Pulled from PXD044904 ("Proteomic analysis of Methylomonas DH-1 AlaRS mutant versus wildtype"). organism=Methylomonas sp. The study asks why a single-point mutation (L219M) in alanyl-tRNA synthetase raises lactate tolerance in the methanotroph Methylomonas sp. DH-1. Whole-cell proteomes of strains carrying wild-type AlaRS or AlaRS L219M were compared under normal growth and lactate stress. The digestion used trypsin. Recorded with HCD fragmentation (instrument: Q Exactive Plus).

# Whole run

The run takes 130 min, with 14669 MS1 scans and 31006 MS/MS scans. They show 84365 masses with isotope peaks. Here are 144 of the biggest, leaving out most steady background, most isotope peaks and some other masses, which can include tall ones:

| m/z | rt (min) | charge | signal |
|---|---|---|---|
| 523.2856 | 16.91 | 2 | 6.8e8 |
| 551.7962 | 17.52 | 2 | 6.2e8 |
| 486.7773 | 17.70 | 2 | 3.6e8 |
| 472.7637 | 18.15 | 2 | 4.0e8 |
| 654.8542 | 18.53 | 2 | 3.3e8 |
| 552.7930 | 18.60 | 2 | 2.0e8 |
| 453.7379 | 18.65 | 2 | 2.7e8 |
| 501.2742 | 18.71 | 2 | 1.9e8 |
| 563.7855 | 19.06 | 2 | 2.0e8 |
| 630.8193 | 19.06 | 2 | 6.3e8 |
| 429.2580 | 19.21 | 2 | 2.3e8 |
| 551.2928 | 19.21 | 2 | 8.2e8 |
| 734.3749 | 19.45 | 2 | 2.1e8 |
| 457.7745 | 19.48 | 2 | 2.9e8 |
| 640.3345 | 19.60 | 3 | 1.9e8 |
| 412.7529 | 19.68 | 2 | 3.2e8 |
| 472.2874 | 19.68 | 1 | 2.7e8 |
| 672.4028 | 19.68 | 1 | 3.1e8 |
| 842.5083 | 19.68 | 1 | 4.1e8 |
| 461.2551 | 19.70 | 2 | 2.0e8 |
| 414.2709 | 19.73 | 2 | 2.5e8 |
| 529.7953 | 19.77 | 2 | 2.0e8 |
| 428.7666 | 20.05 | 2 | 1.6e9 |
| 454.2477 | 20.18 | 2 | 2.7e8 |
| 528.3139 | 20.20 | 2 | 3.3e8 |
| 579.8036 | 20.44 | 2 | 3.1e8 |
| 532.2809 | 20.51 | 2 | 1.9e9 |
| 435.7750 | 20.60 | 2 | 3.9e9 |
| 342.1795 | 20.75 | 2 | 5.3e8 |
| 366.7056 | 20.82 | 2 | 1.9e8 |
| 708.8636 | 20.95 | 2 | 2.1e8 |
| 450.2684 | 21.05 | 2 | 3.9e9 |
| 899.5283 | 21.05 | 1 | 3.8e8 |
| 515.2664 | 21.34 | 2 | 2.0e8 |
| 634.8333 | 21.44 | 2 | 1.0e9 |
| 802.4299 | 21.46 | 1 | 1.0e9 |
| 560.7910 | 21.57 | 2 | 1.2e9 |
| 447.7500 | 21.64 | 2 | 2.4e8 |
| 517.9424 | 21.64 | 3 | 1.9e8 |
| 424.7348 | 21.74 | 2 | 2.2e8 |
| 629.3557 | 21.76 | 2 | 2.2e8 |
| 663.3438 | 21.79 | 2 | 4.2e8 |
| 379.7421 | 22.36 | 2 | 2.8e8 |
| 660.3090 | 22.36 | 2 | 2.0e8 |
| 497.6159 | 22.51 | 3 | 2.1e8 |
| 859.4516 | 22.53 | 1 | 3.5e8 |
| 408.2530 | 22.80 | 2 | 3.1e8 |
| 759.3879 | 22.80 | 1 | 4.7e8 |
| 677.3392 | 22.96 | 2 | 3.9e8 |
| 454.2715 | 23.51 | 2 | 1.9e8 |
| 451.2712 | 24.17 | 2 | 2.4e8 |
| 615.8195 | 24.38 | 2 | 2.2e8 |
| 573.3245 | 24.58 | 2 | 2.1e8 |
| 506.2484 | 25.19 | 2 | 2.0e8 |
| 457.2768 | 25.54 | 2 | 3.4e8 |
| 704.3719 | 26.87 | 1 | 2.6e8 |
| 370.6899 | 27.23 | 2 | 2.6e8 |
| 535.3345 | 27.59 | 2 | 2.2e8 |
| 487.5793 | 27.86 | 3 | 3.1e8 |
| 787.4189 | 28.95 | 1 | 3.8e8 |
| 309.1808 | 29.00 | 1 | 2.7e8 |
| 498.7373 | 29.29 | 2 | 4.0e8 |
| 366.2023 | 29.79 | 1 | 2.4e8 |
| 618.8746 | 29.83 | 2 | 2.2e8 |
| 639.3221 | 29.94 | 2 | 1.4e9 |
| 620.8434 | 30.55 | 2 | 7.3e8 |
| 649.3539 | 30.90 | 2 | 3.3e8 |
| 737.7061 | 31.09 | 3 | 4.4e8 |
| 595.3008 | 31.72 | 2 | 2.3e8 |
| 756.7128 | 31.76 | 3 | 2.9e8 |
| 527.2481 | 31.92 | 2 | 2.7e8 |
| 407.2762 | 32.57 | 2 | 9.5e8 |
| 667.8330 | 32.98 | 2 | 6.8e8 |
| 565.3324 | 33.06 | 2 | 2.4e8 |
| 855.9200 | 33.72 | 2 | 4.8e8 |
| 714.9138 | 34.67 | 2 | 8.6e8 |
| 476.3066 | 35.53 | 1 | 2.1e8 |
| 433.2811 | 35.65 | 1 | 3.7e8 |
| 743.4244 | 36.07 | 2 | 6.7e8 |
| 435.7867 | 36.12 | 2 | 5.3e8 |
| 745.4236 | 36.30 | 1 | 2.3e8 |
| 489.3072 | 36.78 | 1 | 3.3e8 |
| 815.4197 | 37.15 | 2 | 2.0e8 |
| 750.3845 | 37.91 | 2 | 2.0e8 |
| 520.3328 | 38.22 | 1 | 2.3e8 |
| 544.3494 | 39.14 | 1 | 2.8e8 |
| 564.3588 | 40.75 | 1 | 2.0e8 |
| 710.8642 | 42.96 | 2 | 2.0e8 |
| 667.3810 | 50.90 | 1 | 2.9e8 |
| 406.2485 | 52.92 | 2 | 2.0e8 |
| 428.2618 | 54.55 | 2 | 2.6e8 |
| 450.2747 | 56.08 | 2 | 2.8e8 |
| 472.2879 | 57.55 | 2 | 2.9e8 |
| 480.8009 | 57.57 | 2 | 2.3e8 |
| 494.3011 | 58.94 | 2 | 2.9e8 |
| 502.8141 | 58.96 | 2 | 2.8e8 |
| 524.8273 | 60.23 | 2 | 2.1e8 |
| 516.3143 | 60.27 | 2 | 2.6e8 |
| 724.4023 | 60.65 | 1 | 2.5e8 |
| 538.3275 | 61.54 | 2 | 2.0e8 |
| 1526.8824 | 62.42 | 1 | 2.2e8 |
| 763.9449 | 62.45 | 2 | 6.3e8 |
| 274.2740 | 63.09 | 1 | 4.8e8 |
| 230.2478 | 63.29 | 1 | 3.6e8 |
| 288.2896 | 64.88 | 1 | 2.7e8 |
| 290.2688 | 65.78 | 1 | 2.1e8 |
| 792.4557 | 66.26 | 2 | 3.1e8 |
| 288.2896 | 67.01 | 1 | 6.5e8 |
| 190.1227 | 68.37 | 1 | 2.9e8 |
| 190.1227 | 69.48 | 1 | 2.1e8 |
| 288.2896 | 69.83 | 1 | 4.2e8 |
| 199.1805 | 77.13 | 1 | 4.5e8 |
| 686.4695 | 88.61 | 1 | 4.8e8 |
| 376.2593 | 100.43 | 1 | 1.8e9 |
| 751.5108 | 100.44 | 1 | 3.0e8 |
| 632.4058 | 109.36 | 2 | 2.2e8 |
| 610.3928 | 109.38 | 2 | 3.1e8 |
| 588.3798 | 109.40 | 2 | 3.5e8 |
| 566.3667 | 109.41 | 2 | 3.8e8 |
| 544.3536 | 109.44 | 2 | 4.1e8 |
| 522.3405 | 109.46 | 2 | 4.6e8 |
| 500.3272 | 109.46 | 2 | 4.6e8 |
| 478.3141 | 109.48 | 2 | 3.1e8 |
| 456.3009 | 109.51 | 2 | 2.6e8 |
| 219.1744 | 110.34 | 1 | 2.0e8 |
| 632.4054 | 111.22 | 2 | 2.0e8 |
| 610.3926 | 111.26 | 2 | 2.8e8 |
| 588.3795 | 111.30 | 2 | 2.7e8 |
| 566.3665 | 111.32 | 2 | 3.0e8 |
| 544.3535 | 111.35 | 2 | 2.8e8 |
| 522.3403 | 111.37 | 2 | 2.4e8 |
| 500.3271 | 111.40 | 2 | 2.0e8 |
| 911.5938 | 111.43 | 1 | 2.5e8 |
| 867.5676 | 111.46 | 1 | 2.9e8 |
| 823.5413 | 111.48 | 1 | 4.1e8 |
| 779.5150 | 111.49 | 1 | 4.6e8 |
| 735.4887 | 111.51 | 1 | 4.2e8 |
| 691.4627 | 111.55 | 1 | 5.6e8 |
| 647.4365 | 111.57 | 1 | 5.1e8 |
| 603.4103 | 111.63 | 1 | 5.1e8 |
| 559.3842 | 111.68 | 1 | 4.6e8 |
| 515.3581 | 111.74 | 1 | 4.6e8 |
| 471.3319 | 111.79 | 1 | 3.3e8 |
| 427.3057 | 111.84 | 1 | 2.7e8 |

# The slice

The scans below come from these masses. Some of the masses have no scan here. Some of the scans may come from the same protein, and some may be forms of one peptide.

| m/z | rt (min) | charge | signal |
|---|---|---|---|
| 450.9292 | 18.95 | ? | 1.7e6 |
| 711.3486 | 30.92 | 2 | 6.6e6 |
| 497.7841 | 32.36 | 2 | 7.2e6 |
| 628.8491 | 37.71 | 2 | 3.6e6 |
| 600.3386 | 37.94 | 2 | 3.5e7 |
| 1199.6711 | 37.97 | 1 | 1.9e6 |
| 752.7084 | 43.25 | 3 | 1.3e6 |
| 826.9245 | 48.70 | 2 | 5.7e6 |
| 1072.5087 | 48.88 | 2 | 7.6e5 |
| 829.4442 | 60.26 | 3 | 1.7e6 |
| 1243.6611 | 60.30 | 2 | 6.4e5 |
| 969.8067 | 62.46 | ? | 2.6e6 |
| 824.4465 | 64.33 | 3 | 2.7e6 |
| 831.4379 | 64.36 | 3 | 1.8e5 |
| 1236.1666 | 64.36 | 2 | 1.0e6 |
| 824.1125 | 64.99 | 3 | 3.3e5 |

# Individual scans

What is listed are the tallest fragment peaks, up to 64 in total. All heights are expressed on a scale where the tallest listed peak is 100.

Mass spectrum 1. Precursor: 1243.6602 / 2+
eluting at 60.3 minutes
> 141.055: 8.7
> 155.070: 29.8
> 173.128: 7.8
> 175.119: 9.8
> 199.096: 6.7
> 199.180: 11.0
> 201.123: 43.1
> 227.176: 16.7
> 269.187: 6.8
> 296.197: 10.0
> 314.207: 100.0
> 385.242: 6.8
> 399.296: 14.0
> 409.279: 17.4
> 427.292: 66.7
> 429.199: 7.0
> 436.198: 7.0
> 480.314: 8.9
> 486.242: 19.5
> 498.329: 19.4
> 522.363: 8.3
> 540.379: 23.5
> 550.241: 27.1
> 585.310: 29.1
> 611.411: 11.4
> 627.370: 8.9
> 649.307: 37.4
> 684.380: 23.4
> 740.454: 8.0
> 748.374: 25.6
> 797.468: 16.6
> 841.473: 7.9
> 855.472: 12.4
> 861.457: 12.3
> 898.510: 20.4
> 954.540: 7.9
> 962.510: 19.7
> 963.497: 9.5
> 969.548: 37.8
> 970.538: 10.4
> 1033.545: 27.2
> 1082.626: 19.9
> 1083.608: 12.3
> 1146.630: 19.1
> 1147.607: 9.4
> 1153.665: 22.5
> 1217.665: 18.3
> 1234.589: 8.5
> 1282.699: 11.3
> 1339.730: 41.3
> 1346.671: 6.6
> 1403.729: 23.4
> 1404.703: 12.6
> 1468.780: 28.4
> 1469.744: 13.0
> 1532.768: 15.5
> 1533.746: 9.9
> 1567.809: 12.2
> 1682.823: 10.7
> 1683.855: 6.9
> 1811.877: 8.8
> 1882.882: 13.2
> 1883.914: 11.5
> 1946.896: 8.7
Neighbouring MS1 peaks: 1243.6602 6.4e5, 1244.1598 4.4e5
Match: SLLIIAEDVEGEALATLVVNNM[+15.9949]R - very high, 99%
From: Chaperonin GroEL (groEL, A0A177N0W5, Methylomonas koyamae)
Peak assignments:
  175.119 y1
  436.198 y3
  550.241 y4
  649.307 y5
  748.374 y6
  861.457 y7
  962.510 y8
  1033.545 y9
  1146.630 y10
  1217.665 y11
  1403.729 y13
  1532.768 y14
  201.123 b2
  314.207 b3
  427.292 b4
  540.379 b5
  611.411 b6
  740.454 b7
  855.472 b8
  954.540 b9
  486.242 y4-CH4SO
  585.310 y5-CH4SO
  684.380 y6-CH4SO
  898.510 y8-CH4SO
  969.548 y9-CH4SO
  1082.626 y10-CH4SO
  1153.665 y11-CH4SO
  1339.730 y13-CH4SO
  1468.780 y14-CH4SO
  296.197 b3-H2O
  409.279 b4-H2O
  522.363 b5-H2O
  173.128 a2
  399.296 a4
  199.180 int. LL-CO
  227.176 int. LL
  385.242 int. ATLV
  429.199 int. IAED

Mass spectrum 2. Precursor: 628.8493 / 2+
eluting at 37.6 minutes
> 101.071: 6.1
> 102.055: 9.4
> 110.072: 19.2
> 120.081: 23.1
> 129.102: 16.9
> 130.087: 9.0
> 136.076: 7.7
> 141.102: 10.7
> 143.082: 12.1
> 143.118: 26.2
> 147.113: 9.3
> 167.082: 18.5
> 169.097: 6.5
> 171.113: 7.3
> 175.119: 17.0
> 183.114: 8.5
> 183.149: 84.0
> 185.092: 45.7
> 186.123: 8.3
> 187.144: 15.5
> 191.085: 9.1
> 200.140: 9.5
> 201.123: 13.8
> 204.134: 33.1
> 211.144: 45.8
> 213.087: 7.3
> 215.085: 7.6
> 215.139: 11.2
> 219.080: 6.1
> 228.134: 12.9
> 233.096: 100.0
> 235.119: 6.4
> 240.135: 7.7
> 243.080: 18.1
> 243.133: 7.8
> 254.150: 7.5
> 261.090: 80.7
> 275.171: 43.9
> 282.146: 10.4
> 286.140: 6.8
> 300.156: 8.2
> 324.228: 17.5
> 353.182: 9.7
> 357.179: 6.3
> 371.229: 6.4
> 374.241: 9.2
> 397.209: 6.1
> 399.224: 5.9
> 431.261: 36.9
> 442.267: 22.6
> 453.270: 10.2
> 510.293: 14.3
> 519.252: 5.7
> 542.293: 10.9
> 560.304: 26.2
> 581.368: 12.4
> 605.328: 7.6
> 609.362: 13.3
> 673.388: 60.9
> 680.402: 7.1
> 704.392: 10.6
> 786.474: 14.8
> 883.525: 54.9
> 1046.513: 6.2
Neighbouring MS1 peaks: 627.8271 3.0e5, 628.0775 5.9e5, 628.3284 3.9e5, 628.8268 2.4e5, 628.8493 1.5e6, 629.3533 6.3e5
Match: unidentified

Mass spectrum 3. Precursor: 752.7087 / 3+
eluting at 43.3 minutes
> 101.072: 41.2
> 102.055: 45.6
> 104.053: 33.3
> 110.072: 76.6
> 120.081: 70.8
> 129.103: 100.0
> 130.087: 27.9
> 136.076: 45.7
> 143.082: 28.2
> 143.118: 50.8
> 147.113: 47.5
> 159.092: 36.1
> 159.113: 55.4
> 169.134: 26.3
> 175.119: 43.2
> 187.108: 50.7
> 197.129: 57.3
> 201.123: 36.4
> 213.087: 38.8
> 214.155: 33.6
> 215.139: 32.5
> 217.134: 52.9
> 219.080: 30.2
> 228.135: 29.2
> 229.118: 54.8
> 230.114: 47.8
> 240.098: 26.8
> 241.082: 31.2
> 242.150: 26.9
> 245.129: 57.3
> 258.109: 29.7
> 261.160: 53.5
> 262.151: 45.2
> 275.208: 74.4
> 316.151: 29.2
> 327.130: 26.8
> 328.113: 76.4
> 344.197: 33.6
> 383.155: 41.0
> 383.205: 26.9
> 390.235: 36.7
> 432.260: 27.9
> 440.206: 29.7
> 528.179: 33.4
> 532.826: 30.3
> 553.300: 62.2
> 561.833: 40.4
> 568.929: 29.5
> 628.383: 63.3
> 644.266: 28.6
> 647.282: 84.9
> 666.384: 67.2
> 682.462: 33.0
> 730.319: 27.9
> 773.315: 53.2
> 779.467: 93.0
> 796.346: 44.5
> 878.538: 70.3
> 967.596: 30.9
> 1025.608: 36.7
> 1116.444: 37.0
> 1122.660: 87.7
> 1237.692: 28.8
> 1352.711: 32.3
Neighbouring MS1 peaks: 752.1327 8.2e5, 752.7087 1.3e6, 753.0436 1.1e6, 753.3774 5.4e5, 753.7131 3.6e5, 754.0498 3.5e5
Match: QESMSVELDDPFVLLYDKK - very high, 99%
From: Chaperonin GroEL (groEL, A0A177N0W5, Methylomonas koyamae)
Peak assignments:
  147.113 y1
  275.208 y2
  390.235 y3
  553.300 y4
  666.384 y5
  779.467 y6
  878.538 y7
  1025.608 y8
  1122.660 y9
  561.833 y9²⁺
  1237.692 y10
  1352.711 y11
  258.109 b2
  129.103 y1-H2O
  130.087 y1-NH3
  187.108 y3-NH3²⁺
  240.098 b2-H2O
  241.082 b2-NH3
  327.130 b3-H2O
  328.113 b3-NH3
  644.266 b6-H2O
  773.315 b7-H2O
  101.072 a1
  230.114 a2
  201.123 int. VE-CO
  213.087 int. DP
  217.134 int. PF-CO
  219.080 int. SM
  229.118 int. VE
  245.129 int. PF
  316.151 int. SVE
  344.197 int. PFV
  102.055 imm(E)
  104.053 imm(M)
  120.081 imm(F)
  136.076 imm(Y)

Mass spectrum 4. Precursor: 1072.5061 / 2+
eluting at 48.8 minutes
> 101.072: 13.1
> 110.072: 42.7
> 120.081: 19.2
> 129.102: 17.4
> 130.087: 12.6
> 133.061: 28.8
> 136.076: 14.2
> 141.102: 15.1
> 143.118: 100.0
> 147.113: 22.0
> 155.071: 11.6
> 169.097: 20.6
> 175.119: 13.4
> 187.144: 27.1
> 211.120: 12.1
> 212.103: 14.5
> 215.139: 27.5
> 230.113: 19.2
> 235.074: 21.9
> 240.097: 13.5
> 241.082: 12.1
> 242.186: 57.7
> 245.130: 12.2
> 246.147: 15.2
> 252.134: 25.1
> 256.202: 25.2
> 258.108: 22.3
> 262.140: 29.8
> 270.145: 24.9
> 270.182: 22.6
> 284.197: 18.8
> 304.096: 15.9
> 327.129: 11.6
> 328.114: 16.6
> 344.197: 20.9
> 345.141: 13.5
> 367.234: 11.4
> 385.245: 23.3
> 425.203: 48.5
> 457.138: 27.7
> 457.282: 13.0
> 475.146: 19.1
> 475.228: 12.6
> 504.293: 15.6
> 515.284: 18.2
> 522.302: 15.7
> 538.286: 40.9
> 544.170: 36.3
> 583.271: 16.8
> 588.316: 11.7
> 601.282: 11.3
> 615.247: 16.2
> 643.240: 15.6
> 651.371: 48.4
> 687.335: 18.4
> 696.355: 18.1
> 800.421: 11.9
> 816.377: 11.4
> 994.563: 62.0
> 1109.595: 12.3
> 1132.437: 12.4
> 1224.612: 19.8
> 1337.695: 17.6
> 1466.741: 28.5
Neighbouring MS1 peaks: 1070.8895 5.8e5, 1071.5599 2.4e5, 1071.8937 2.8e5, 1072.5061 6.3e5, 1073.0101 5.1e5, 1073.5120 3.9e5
Match: QESM[+15.9949]SVELDDPFVLLYDK - very high, 99%
From: Chaperonin GroEL (groEL, A0A177N0W5, Methylomonas koyamae)
Peak assignments:
  147.113 y1
  262.140 y2
  425.203 y3
  538.286 y4
  651.371 y5
  994.563 y8
  1109.595 y9
  1224.612 y10
  1337.695 y11
  1466.741 y12
  258.108 b2
  345.141 b3
  129.102 y1-H2O
  130.087 y1-NH3
  240.097 b2-H2O
  241.082 b2-NH3
  327.129 b3-H2O
  328.114 b3-NH3
  475.146 b4-NH3
  1132.437 b10-H2O
  101.072 a1
  230.113 a2
  344.197 int. PFV
  457.282 int. PFVL
  120.081 imm(F)
  136.076 imm(Y)

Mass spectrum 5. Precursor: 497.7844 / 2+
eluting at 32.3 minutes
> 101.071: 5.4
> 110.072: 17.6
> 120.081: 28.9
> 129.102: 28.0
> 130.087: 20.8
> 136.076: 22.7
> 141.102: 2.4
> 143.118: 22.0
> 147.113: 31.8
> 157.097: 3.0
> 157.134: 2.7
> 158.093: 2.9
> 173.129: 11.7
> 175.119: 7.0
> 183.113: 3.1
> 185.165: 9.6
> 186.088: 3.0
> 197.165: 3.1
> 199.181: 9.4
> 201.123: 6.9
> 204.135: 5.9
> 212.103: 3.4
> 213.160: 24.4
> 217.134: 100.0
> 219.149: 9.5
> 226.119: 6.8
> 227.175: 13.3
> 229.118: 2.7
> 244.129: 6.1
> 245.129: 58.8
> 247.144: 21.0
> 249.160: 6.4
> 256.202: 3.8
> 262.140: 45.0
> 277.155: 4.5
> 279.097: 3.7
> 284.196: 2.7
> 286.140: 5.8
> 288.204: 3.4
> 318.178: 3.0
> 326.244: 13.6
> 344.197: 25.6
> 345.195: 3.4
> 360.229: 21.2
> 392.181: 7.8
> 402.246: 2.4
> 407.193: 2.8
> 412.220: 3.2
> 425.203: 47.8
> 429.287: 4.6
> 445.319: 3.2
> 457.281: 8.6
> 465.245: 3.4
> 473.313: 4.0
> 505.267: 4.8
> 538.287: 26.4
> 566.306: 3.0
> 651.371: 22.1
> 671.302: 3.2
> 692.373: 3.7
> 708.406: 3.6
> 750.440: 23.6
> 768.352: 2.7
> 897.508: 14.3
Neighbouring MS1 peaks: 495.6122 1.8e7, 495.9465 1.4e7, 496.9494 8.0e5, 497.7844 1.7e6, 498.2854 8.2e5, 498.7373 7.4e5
Relative to scan 4, the neutral mass is about 1149.44 Da lighter. Recurring here: that scan's y1, y2, y3, y4 and y5.
Match: PFVLLYDK - very high, 99%
From: Chaperonin GroEL (groEL, A0A177N0W5, Methylomonas koyamae)
Peak assignments:
  147.113 y1
  262.140 y2
  425.203 y3
  538.287 y4
  651.371 y5
  750.440 y6
  897.508 y7
  245.129 b2
  344.197 b3
  457.281 b4
  129.102 y1-H2O
  130.087 y1-NH3
  244.129 y2-H2O
  407.193 y3-H2O
  217.134 a2
  429.287 a4
  185.165 int. VL-CO
  199.181 int. LL-CO
  213.160 int. VL
  219.149 int. FV-CO
  227.175 int. LL
  247.144 int. FV
  249.160 int. LY-CO
  277.155 int. LY
  279.097 int. YD
  326.244 int. VLL
  360.229 int. FVL
  392.181 int. LYD
  473.313 int. FVLL
  505.267 int. LLYD
  120.081 imm(F)
  136.076 imm(Y)

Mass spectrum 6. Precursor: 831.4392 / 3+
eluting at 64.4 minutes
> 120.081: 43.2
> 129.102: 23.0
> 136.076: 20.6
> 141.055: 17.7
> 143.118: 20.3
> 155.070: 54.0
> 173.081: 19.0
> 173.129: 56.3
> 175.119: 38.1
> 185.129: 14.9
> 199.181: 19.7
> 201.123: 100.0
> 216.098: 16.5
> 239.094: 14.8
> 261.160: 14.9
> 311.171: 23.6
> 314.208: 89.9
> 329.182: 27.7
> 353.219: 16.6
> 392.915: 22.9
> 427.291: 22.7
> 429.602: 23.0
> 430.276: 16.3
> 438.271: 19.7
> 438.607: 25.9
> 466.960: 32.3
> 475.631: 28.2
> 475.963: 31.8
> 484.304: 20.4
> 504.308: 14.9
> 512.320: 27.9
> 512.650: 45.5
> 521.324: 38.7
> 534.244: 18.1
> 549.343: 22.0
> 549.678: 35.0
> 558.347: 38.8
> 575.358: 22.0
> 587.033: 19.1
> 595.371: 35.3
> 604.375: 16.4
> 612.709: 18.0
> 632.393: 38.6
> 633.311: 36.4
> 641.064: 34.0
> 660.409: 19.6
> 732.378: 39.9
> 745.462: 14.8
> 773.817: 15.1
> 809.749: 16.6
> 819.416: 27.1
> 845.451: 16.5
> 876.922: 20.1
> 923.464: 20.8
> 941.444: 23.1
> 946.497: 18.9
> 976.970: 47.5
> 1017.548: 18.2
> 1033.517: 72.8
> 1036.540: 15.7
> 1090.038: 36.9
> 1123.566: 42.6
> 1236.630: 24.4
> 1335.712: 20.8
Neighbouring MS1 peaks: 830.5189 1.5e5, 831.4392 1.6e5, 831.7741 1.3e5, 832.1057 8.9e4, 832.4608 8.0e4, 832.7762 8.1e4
Against scan 1, the neutral mass is about 5.99 Da heavier. The peaks in common include scan 1's b2, b3, b4 and y1.
Match: SLLIIAEDVEGEALATLVVNNMR with a sodium ion in place of a proton (+21.982 Da); the site is not settled - high, 90%
From: Chaperonin GroEL (groEL, A0A177N0W5, Methylomonas koyamae)
Peak assignments:
  175.119 y1
  534.244 y4
  633.311 y5
  732.378 y6
  845.451 y7
  946.497 y8
  1017.548 y9
  819.416 y15²⁺
  876.922 y16²⁺
  941.444 y17²⁺
  976.970 y18²⁺
  1033.517 y19²⁺
  1090.038 y20²⁺
  201.123 b2
  314.208 b3
  427.291 b4
  173.129 a2

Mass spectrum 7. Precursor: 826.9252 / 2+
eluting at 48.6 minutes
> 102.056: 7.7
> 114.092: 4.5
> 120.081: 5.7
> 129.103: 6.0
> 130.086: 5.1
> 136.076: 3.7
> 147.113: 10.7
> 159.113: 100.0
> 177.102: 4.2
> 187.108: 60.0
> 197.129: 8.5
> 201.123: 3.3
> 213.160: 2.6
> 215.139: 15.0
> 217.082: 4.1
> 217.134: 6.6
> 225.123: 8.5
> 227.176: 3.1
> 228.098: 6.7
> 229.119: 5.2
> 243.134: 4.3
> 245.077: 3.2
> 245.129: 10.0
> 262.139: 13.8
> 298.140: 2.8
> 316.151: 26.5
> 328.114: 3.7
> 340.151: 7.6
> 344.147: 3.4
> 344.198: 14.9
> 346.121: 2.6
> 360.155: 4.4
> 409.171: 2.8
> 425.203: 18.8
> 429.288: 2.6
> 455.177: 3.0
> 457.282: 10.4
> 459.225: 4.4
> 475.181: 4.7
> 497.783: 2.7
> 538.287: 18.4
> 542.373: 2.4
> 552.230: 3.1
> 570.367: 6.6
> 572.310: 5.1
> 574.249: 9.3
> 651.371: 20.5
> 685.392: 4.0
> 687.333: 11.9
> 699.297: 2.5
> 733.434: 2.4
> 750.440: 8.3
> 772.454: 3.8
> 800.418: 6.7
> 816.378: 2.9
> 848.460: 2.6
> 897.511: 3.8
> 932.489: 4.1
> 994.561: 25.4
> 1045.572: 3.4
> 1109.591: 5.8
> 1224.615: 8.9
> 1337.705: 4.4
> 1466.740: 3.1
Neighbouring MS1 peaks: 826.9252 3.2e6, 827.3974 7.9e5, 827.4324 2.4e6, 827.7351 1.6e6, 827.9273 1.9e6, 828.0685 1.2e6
Compared with scan 5, this peptide measures about 658.28 Da heavier. The peaks in common include scan 5's y1, y2, y3, y4, y5, y6 and y7.
Match: SVELDDPFVLLYDK - very high, 99%
From: Chaperonin GroEL (groEL, A0A177N0W5, Methylomonas koyamae)
Peak assignments:
  147.113 y1
  262.139 y2
  425.203 y3
  538.287 y4
  651.371 y5
  750.440 y6
  897.511 y7
  994.561 y8
  497.783 y8²⁺
  1109.591 y9
  1224.615 y10
  1337.705 y11
  1466.740 y12
  187.108 b2
  316.151 b3
  129.103 y1-H2O
  130.086 y1-NH3
  298.140 b3-H2O
  159.113 a2
  201.123 int. VE-CO
  213.160 int. VL
  215.139 int. EL-CO
  217.134 int. PF-CO
  225.123 int. EL-H2O
  227.176 int. LL
  229.119 int. VE
  243.134 int. EL
  245.129 int. PF
  328.114 int. DDP
  344.147 int. LDD
  344.198 int. PFV
  360.155 int. DPF
  457.282 int. PFVL
  459.225 int. DPFV
  475.181 int. DDPF
  570.367 int. PFVLL
  733.434 int. PFVLLY
  102.056 imm(E)
  120.081 imm(F)
  136.076 imm(Y)

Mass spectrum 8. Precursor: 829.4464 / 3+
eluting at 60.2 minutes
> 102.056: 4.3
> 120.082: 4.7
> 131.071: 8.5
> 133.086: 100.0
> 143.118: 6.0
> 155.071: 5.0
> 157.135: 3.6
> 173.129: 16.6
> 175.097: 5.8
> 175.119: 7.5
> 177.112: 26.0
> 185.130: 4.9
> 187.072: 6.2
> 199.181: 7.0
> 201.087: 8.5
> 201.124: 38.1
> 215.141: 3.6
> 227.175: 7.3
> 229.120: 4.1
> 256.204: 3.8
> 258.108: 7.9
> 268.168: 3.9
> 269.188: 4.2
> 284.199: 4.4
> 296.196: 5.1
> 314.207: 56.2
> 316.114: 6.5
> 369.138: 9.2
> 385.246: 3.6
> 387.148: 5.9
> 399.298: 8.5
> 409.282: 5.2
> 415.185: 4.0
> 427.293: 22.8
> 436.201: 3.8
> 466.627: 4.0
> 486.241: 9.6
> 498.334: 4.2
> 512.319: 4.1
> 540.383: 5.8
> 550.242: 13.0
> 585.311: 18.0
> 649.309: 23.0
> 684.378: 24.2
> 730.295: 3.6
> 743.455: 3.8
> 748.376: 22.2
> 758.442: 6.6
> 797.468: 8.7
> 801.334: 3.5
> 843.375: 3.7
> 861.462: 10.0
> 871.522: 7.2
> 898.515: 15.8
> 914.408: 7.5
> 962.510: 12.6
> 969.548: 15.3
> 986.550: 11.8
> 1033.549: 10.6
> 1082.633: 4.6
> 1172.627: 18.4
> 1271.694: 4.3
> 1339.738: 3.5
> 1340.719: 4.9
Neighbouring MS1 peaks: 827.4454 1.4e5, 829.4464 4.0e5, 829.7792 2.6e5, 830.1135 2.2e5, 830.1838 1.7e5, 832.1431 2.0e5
The same neutral mass as scan 1, in a different charge state and at about the same time. Shared peaks include that scan's y1, y3, y4, y5, y6, y7, y8 and y9.
Match: SLLIIAEDVEGEALATLVVNNM[+15.9949]R - very high, 99%
From: Chaperonin GroEL (groEL, A0A177N0W5, Methylomonas koyamae)
Peak assignments:
  175.119 y1
  436.201 y3
  550.242 y4
  649.309 y5
  748.376 y6
  861.462 y7
  962.510 y8
  1033.549 y9
  201.124 b2
  314.207 b3
  427.293 b4
  540.383 b5
  486.241 y4-CH4SO
  585.311 y5-CH4SO
  684.378 y6-CH4SO
  797.468 y7-CH4SO
  898.515 y8-CH4SO
  969.548 y9-CH4SO
  1082.633 y10-CH4SO
  1339.738 y13-CH4SO
  296.196 b3-H2O
  409.282 b4-H2O
  173.129 a2
  399.298 a4
  258.108 int. GEA
  316.114 int. AED
  385.246 int. ATLV
  415.185 int. AEDV
  102.056 imm(E)

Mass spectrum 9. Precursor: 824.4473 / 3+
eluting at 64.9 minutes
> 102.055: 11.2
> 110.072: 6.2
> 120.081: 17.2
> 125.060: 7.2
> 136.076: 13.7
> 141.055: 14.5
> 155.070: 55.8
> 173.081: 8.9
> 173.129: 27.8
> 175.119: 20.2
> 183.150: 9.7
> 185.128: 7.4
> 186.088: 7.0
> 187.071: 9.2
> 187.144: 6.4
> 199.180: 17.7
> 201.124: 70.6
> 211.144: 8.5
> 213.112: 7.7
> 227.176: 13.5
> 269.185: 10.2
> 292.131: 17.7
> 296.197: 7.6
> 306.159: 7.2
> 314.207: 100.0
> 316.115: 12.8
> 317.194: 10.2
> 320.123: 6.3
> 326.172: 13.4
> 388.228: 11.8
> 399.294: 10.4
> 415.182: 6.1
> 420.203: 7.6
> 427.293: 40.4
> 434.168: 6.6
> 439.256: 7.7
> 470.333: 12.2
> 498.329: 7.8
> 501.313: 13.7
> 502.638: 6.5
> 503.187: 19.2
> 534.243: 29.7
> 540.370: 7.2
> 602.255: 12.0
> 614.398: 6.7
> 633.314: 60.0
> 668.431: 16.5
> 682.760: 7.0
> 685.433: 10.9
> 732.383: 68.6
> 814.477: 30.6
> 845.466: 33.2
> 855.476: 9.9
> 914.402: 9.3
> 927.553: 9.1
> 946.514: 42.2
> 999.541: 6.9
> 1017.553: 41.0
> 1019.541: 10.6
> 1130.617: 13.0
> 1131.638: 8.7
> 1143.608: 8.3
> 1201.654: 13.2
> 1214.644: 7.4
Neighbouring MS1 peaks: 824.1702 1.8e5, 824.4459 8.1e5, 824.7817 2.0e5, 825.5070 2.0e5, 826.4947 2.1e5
Match: SLLIIAEDVEGEALATLVVNNMR at M+1 - very high, 99%
From: Chaperonin GroEL (groEL, A0A177N0W5, Methylomonas koyamae)
Peak assignments:
  175.119 y1
  306.159 y2
  420.203 y3
  534.243 y4
  633.314 y5
  732.383 y6
  845.466 y7
  946.514 y8
  1017.553 y9
  201.124 b2
  314.207 b3
  427.293 b4
  540.370 b5
  855.476 b8
  999.541 y9-H2O
  296.197 b3-H2O
  173.129 a2
  399.294 a4
  185.128 int. IA
  187.071 int. EG
  199.180 int. LL-CO
  227.176 int. LL
  316.115 int. AED
  415.182 int. AEDV
  102.055 imm(E)

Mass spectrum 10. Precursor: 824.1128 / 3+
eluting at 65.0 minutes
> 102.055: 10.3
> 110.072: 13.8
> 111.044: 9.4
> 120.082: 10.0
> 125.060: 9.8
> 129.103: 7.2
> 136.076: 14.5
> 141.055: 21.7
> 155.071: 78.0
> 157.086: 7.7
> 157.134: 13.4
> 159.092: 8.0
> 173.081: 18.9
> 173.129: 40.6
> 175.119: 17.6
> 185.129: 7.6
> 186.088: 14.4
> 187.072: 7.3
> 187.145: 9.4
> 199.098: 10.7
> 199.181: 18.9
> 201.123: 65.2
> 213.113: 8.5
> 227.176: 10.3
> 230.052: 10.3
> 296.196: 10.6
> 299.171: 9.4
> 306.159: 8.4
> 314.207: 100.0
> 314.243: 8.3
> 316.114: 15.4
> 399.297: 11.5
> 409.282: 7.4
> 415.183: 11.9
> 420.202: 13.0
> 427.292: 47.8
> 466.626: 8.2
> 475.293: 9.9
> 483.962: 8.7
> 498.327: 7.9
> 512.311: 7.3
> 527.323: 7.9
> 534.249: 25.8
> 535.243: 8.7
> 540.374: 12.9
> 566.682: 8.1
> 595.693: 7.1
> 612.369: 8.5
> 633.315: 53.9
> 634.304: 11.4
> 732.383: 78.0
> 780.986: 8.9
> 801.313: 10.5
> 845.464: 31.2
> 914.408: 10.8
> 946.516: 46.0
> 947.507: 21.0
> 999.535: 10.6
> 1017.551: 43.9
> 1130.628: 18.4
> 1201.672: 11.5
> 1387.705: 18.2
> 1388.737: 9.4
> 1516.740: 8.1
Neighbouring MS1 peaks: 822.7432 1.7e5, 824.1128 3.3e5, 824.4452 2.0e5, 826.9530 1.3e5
Against scan 1, this peptide measures about 15.99 Da lighter. Shared peaks include scan 1's b2, b3, b4, b5 and y1. Shifted by that mass: that scan's y3 to 420.202, y4 to 534.249, y5 to 633.315, y6 to 732.383, y7 to 845.464.
Match: SLLIIAEDVEGEALATLVVNNMR - very high, 99%
From: Chaperonin GroEL (groEL, A0A177N0W5, Methylomonas koyamae)
Peak assignments:
  175.119 y1
  306.159 y2
  420.202 y3
  534.249 y4
  633.315 y5
  732.383 y6
  845.464 y7
  946.516 y8
  1017.551 y9
  1130.628 y10
  1201.672 y11
  201.123 b2
  314.207 b3
  427.292 b4
  540.374 b5
  999.535 y9-H2O
  296.196 b3-H2O
  409.282 b4-H2O
  173.129 a2
  399.297 a4
  157.134 int. IA-CO
  185.129 int. IA
  187.072 int. EG
  199.181 int. LL-CO
  227.176 int. LL
  316.114 int. AED
  415.183 int. AEDV
  102.055 imm(E)

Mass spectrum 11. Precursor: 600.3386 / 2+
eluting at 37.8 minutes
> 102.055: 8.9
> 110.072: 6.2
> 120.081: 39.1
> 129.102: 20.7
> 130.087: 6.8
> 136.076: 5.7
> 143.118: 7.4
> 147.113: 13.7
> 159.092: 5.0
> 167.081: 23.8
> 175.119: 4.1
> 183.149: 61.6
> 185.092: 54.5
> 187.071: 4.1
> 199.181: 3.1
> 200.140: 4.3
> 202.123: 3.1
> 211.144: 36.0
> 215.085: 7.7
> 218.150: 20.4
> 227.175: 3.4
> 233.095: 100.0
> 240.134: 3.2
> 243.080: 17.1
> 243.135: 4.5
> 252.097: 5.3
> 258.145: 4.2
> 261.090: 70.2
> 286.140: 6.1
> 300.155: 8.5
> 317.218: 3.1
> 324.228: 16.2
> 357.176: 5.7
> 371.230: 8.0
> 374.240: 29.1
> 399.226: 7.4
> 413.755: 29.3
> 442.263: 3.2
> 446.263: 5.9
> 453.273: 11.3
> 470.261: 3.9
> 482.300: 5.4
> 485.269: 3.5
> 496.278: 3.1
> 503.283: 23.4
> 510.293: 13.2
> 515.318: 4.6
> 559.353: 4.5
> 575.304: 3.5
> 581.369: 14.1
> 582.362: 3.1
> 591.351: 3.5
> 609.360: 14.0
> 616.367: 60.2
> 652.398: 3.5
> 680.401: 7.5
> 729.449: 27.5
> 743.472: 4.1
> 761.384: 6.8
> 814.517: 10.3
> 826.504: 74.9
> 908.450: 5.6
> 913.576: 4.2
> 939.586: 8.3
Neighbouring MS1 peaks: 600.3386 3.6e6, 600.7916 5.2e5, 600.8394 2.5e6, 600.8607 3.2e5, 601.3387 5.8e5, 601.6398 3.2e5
Match: EMLPILEGVAK - very high, 99%
From: Chaperonin GroEL (groEL, A0A177N0W5, Methylomonas koyamae)
Peak assignments:
  147.113 y1
  218.150 y2
  317.218 y3
  374.240 y4
  503.283 y5
  616.367 y6
  729.449 y7
  826.504 y8
  413.755 y8²⁺
  939.586 y9
  261.090 b2
  129.102 y1-H2O
  130.087 y1-NH3
  200.140 y2-H2O
  485.269 y5-H2O
  243.080 b2-H2O
  102.055 a1
  233.095 a2
  183.149 int. LP-CO
  187.071 int. EG
  199.181 int. IL-CO
  211.144 int. LP
  227.175 int. IL
  243.135 int. LE
  286.140 int. EGV
  300.155 int. LEG
  324.228 int. LPI
  357.176 int. EGVA
  399.226 int. LEGV
  453.273 int. PILE
  510.293 int. PILEG
  609.360 int. PILEGV

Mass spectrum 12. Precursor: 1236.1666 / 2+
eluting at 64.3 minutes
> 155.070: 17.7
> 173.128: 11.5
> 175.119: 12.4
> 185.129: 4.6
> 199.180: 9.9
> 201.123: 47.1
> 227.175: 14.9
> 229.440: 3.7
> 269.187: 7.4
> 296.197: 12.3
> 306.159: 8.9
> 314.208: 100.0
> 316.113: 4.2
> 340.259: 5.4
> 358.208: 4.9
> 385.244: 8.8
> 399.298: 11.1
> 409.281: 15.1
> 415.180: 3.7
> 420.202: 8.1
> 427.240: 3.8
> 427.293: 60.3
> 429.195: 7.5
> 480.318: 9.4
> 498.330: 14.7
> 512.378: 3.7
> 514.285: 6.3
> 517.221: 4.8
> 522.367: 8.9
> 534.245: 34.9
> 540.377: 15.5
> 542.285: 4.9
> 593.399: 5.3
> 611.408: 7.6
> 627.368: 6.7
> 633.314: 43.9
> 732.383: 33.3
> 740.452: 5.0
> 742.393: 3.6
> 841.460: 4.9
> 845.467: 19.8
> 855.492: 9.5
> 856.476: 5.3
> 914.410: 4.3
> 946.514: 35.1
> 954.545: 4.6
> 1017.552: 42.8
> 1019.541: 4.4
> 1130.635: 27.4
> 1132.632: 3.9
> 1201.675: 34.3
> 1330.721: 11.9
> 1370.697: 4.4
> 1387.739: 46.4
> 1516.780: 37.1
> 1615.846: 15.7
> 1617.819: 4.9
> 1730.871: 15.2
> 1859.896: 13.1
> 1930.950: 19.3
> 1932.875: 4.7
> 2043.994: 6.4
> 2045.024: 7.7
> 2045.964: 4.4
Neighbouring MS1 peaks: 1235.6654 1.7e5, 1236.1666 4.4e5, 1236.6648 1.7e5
Match: SLLIIAEDVEGEALATLVVNNMR at M+1 - very high, 99%
From: Chaperonin GroEL (groEL, A0A177N0W5, Methylomonas koyamae)
Peak assignments:
  175.119 y1
  306.159 y2
  420.202 y3
  534.245 y4
  633.314 y5
  732.383 y6
  845.467 y7
  946.514 y8
  1017.552 y9
  1130.635 y10
  1201.675 y11
  1330.721 y12
  1387.739 y13
  1516.780 y14
  1615.846 y15
  1730.871 y16
  1930.950 y18
  201.123 b2
  314.208 b3
  427.293 b4
  540.377 b5
  611.408 b6
  740.452 b7
  855.492 b8
  954.545 b9
  517.221 y4-NH3
  1370.697 y13-NH3
  296.197 b3-H2O
  409.281 b4-H2O
  522.367 b5-H2O
  593.399 b6-H2O
  173.128 a2
  399.298 a4
  512.378 a5
  185.129 int. IA
  199.180 int. LL-CO
  227.175 int. LL
  316.113 int. AED
  340.259 int. LLI
  385.244 int. ATLV
  415.180 int. AEDV
  429.195 int. IAED

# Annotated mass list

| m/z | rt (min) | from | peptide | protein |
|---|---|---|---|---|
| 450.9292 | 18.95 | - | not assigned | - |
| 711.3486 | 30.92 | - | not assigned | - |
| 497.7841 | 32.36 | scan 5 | PFVLLYDK | groEL |
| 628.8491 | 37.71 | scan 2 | not assigned | - |
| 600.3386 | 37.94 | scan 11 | EMLPILEGVAK | groEL |
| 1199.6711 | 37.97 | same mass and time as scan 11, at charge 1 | EMLPILEGVAK | groEL |
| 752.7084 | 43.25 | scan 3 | QESMSVELDDPFVLLYDKK | groEL |
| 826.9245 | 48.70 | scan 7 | SVELDDPFVLLYDK | groEL |
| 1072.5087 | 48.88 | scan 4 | QESM[+15.9949]SVELDDPFVLLYDK | groEL |
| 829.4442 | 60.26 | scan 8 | SLLIIAEDVEGEALATLVVNNM[+15.9949]R | groEL |
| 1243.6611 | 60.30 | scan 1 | SLLIIAEDVEGEALATLVVNNM[+15.9949]R | groEL |
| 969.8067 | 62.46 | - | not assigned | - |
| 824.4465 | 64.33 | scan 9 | SLLIIAEDVEGEALATLVVNNMR at M+1 | groEL |
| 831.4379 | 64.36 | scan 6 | SLLIIAEDVEGEALATLVVNNMR plus a sodium ion in place of a proton (+21.982 Da), site not determined | groEL |
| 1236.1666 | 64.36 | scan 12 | SLLIIAEDVEGEALATLVVNNMR at M+1 | groEL |
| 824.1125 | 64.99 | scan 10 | SLLIIAEDVEGEALATLVVNNMR | groEL |

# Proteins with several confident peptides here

- Scans 1, 3, 4, 5, 6, 7, 8, 9, 10, 11 and 12: 6 peptides of Chaperonin GroEL (groEL, A0A177N0W5, Methylomonas koyamae). These scans cover residues 208-226, 232-242 and 246-268 of its 546 residues.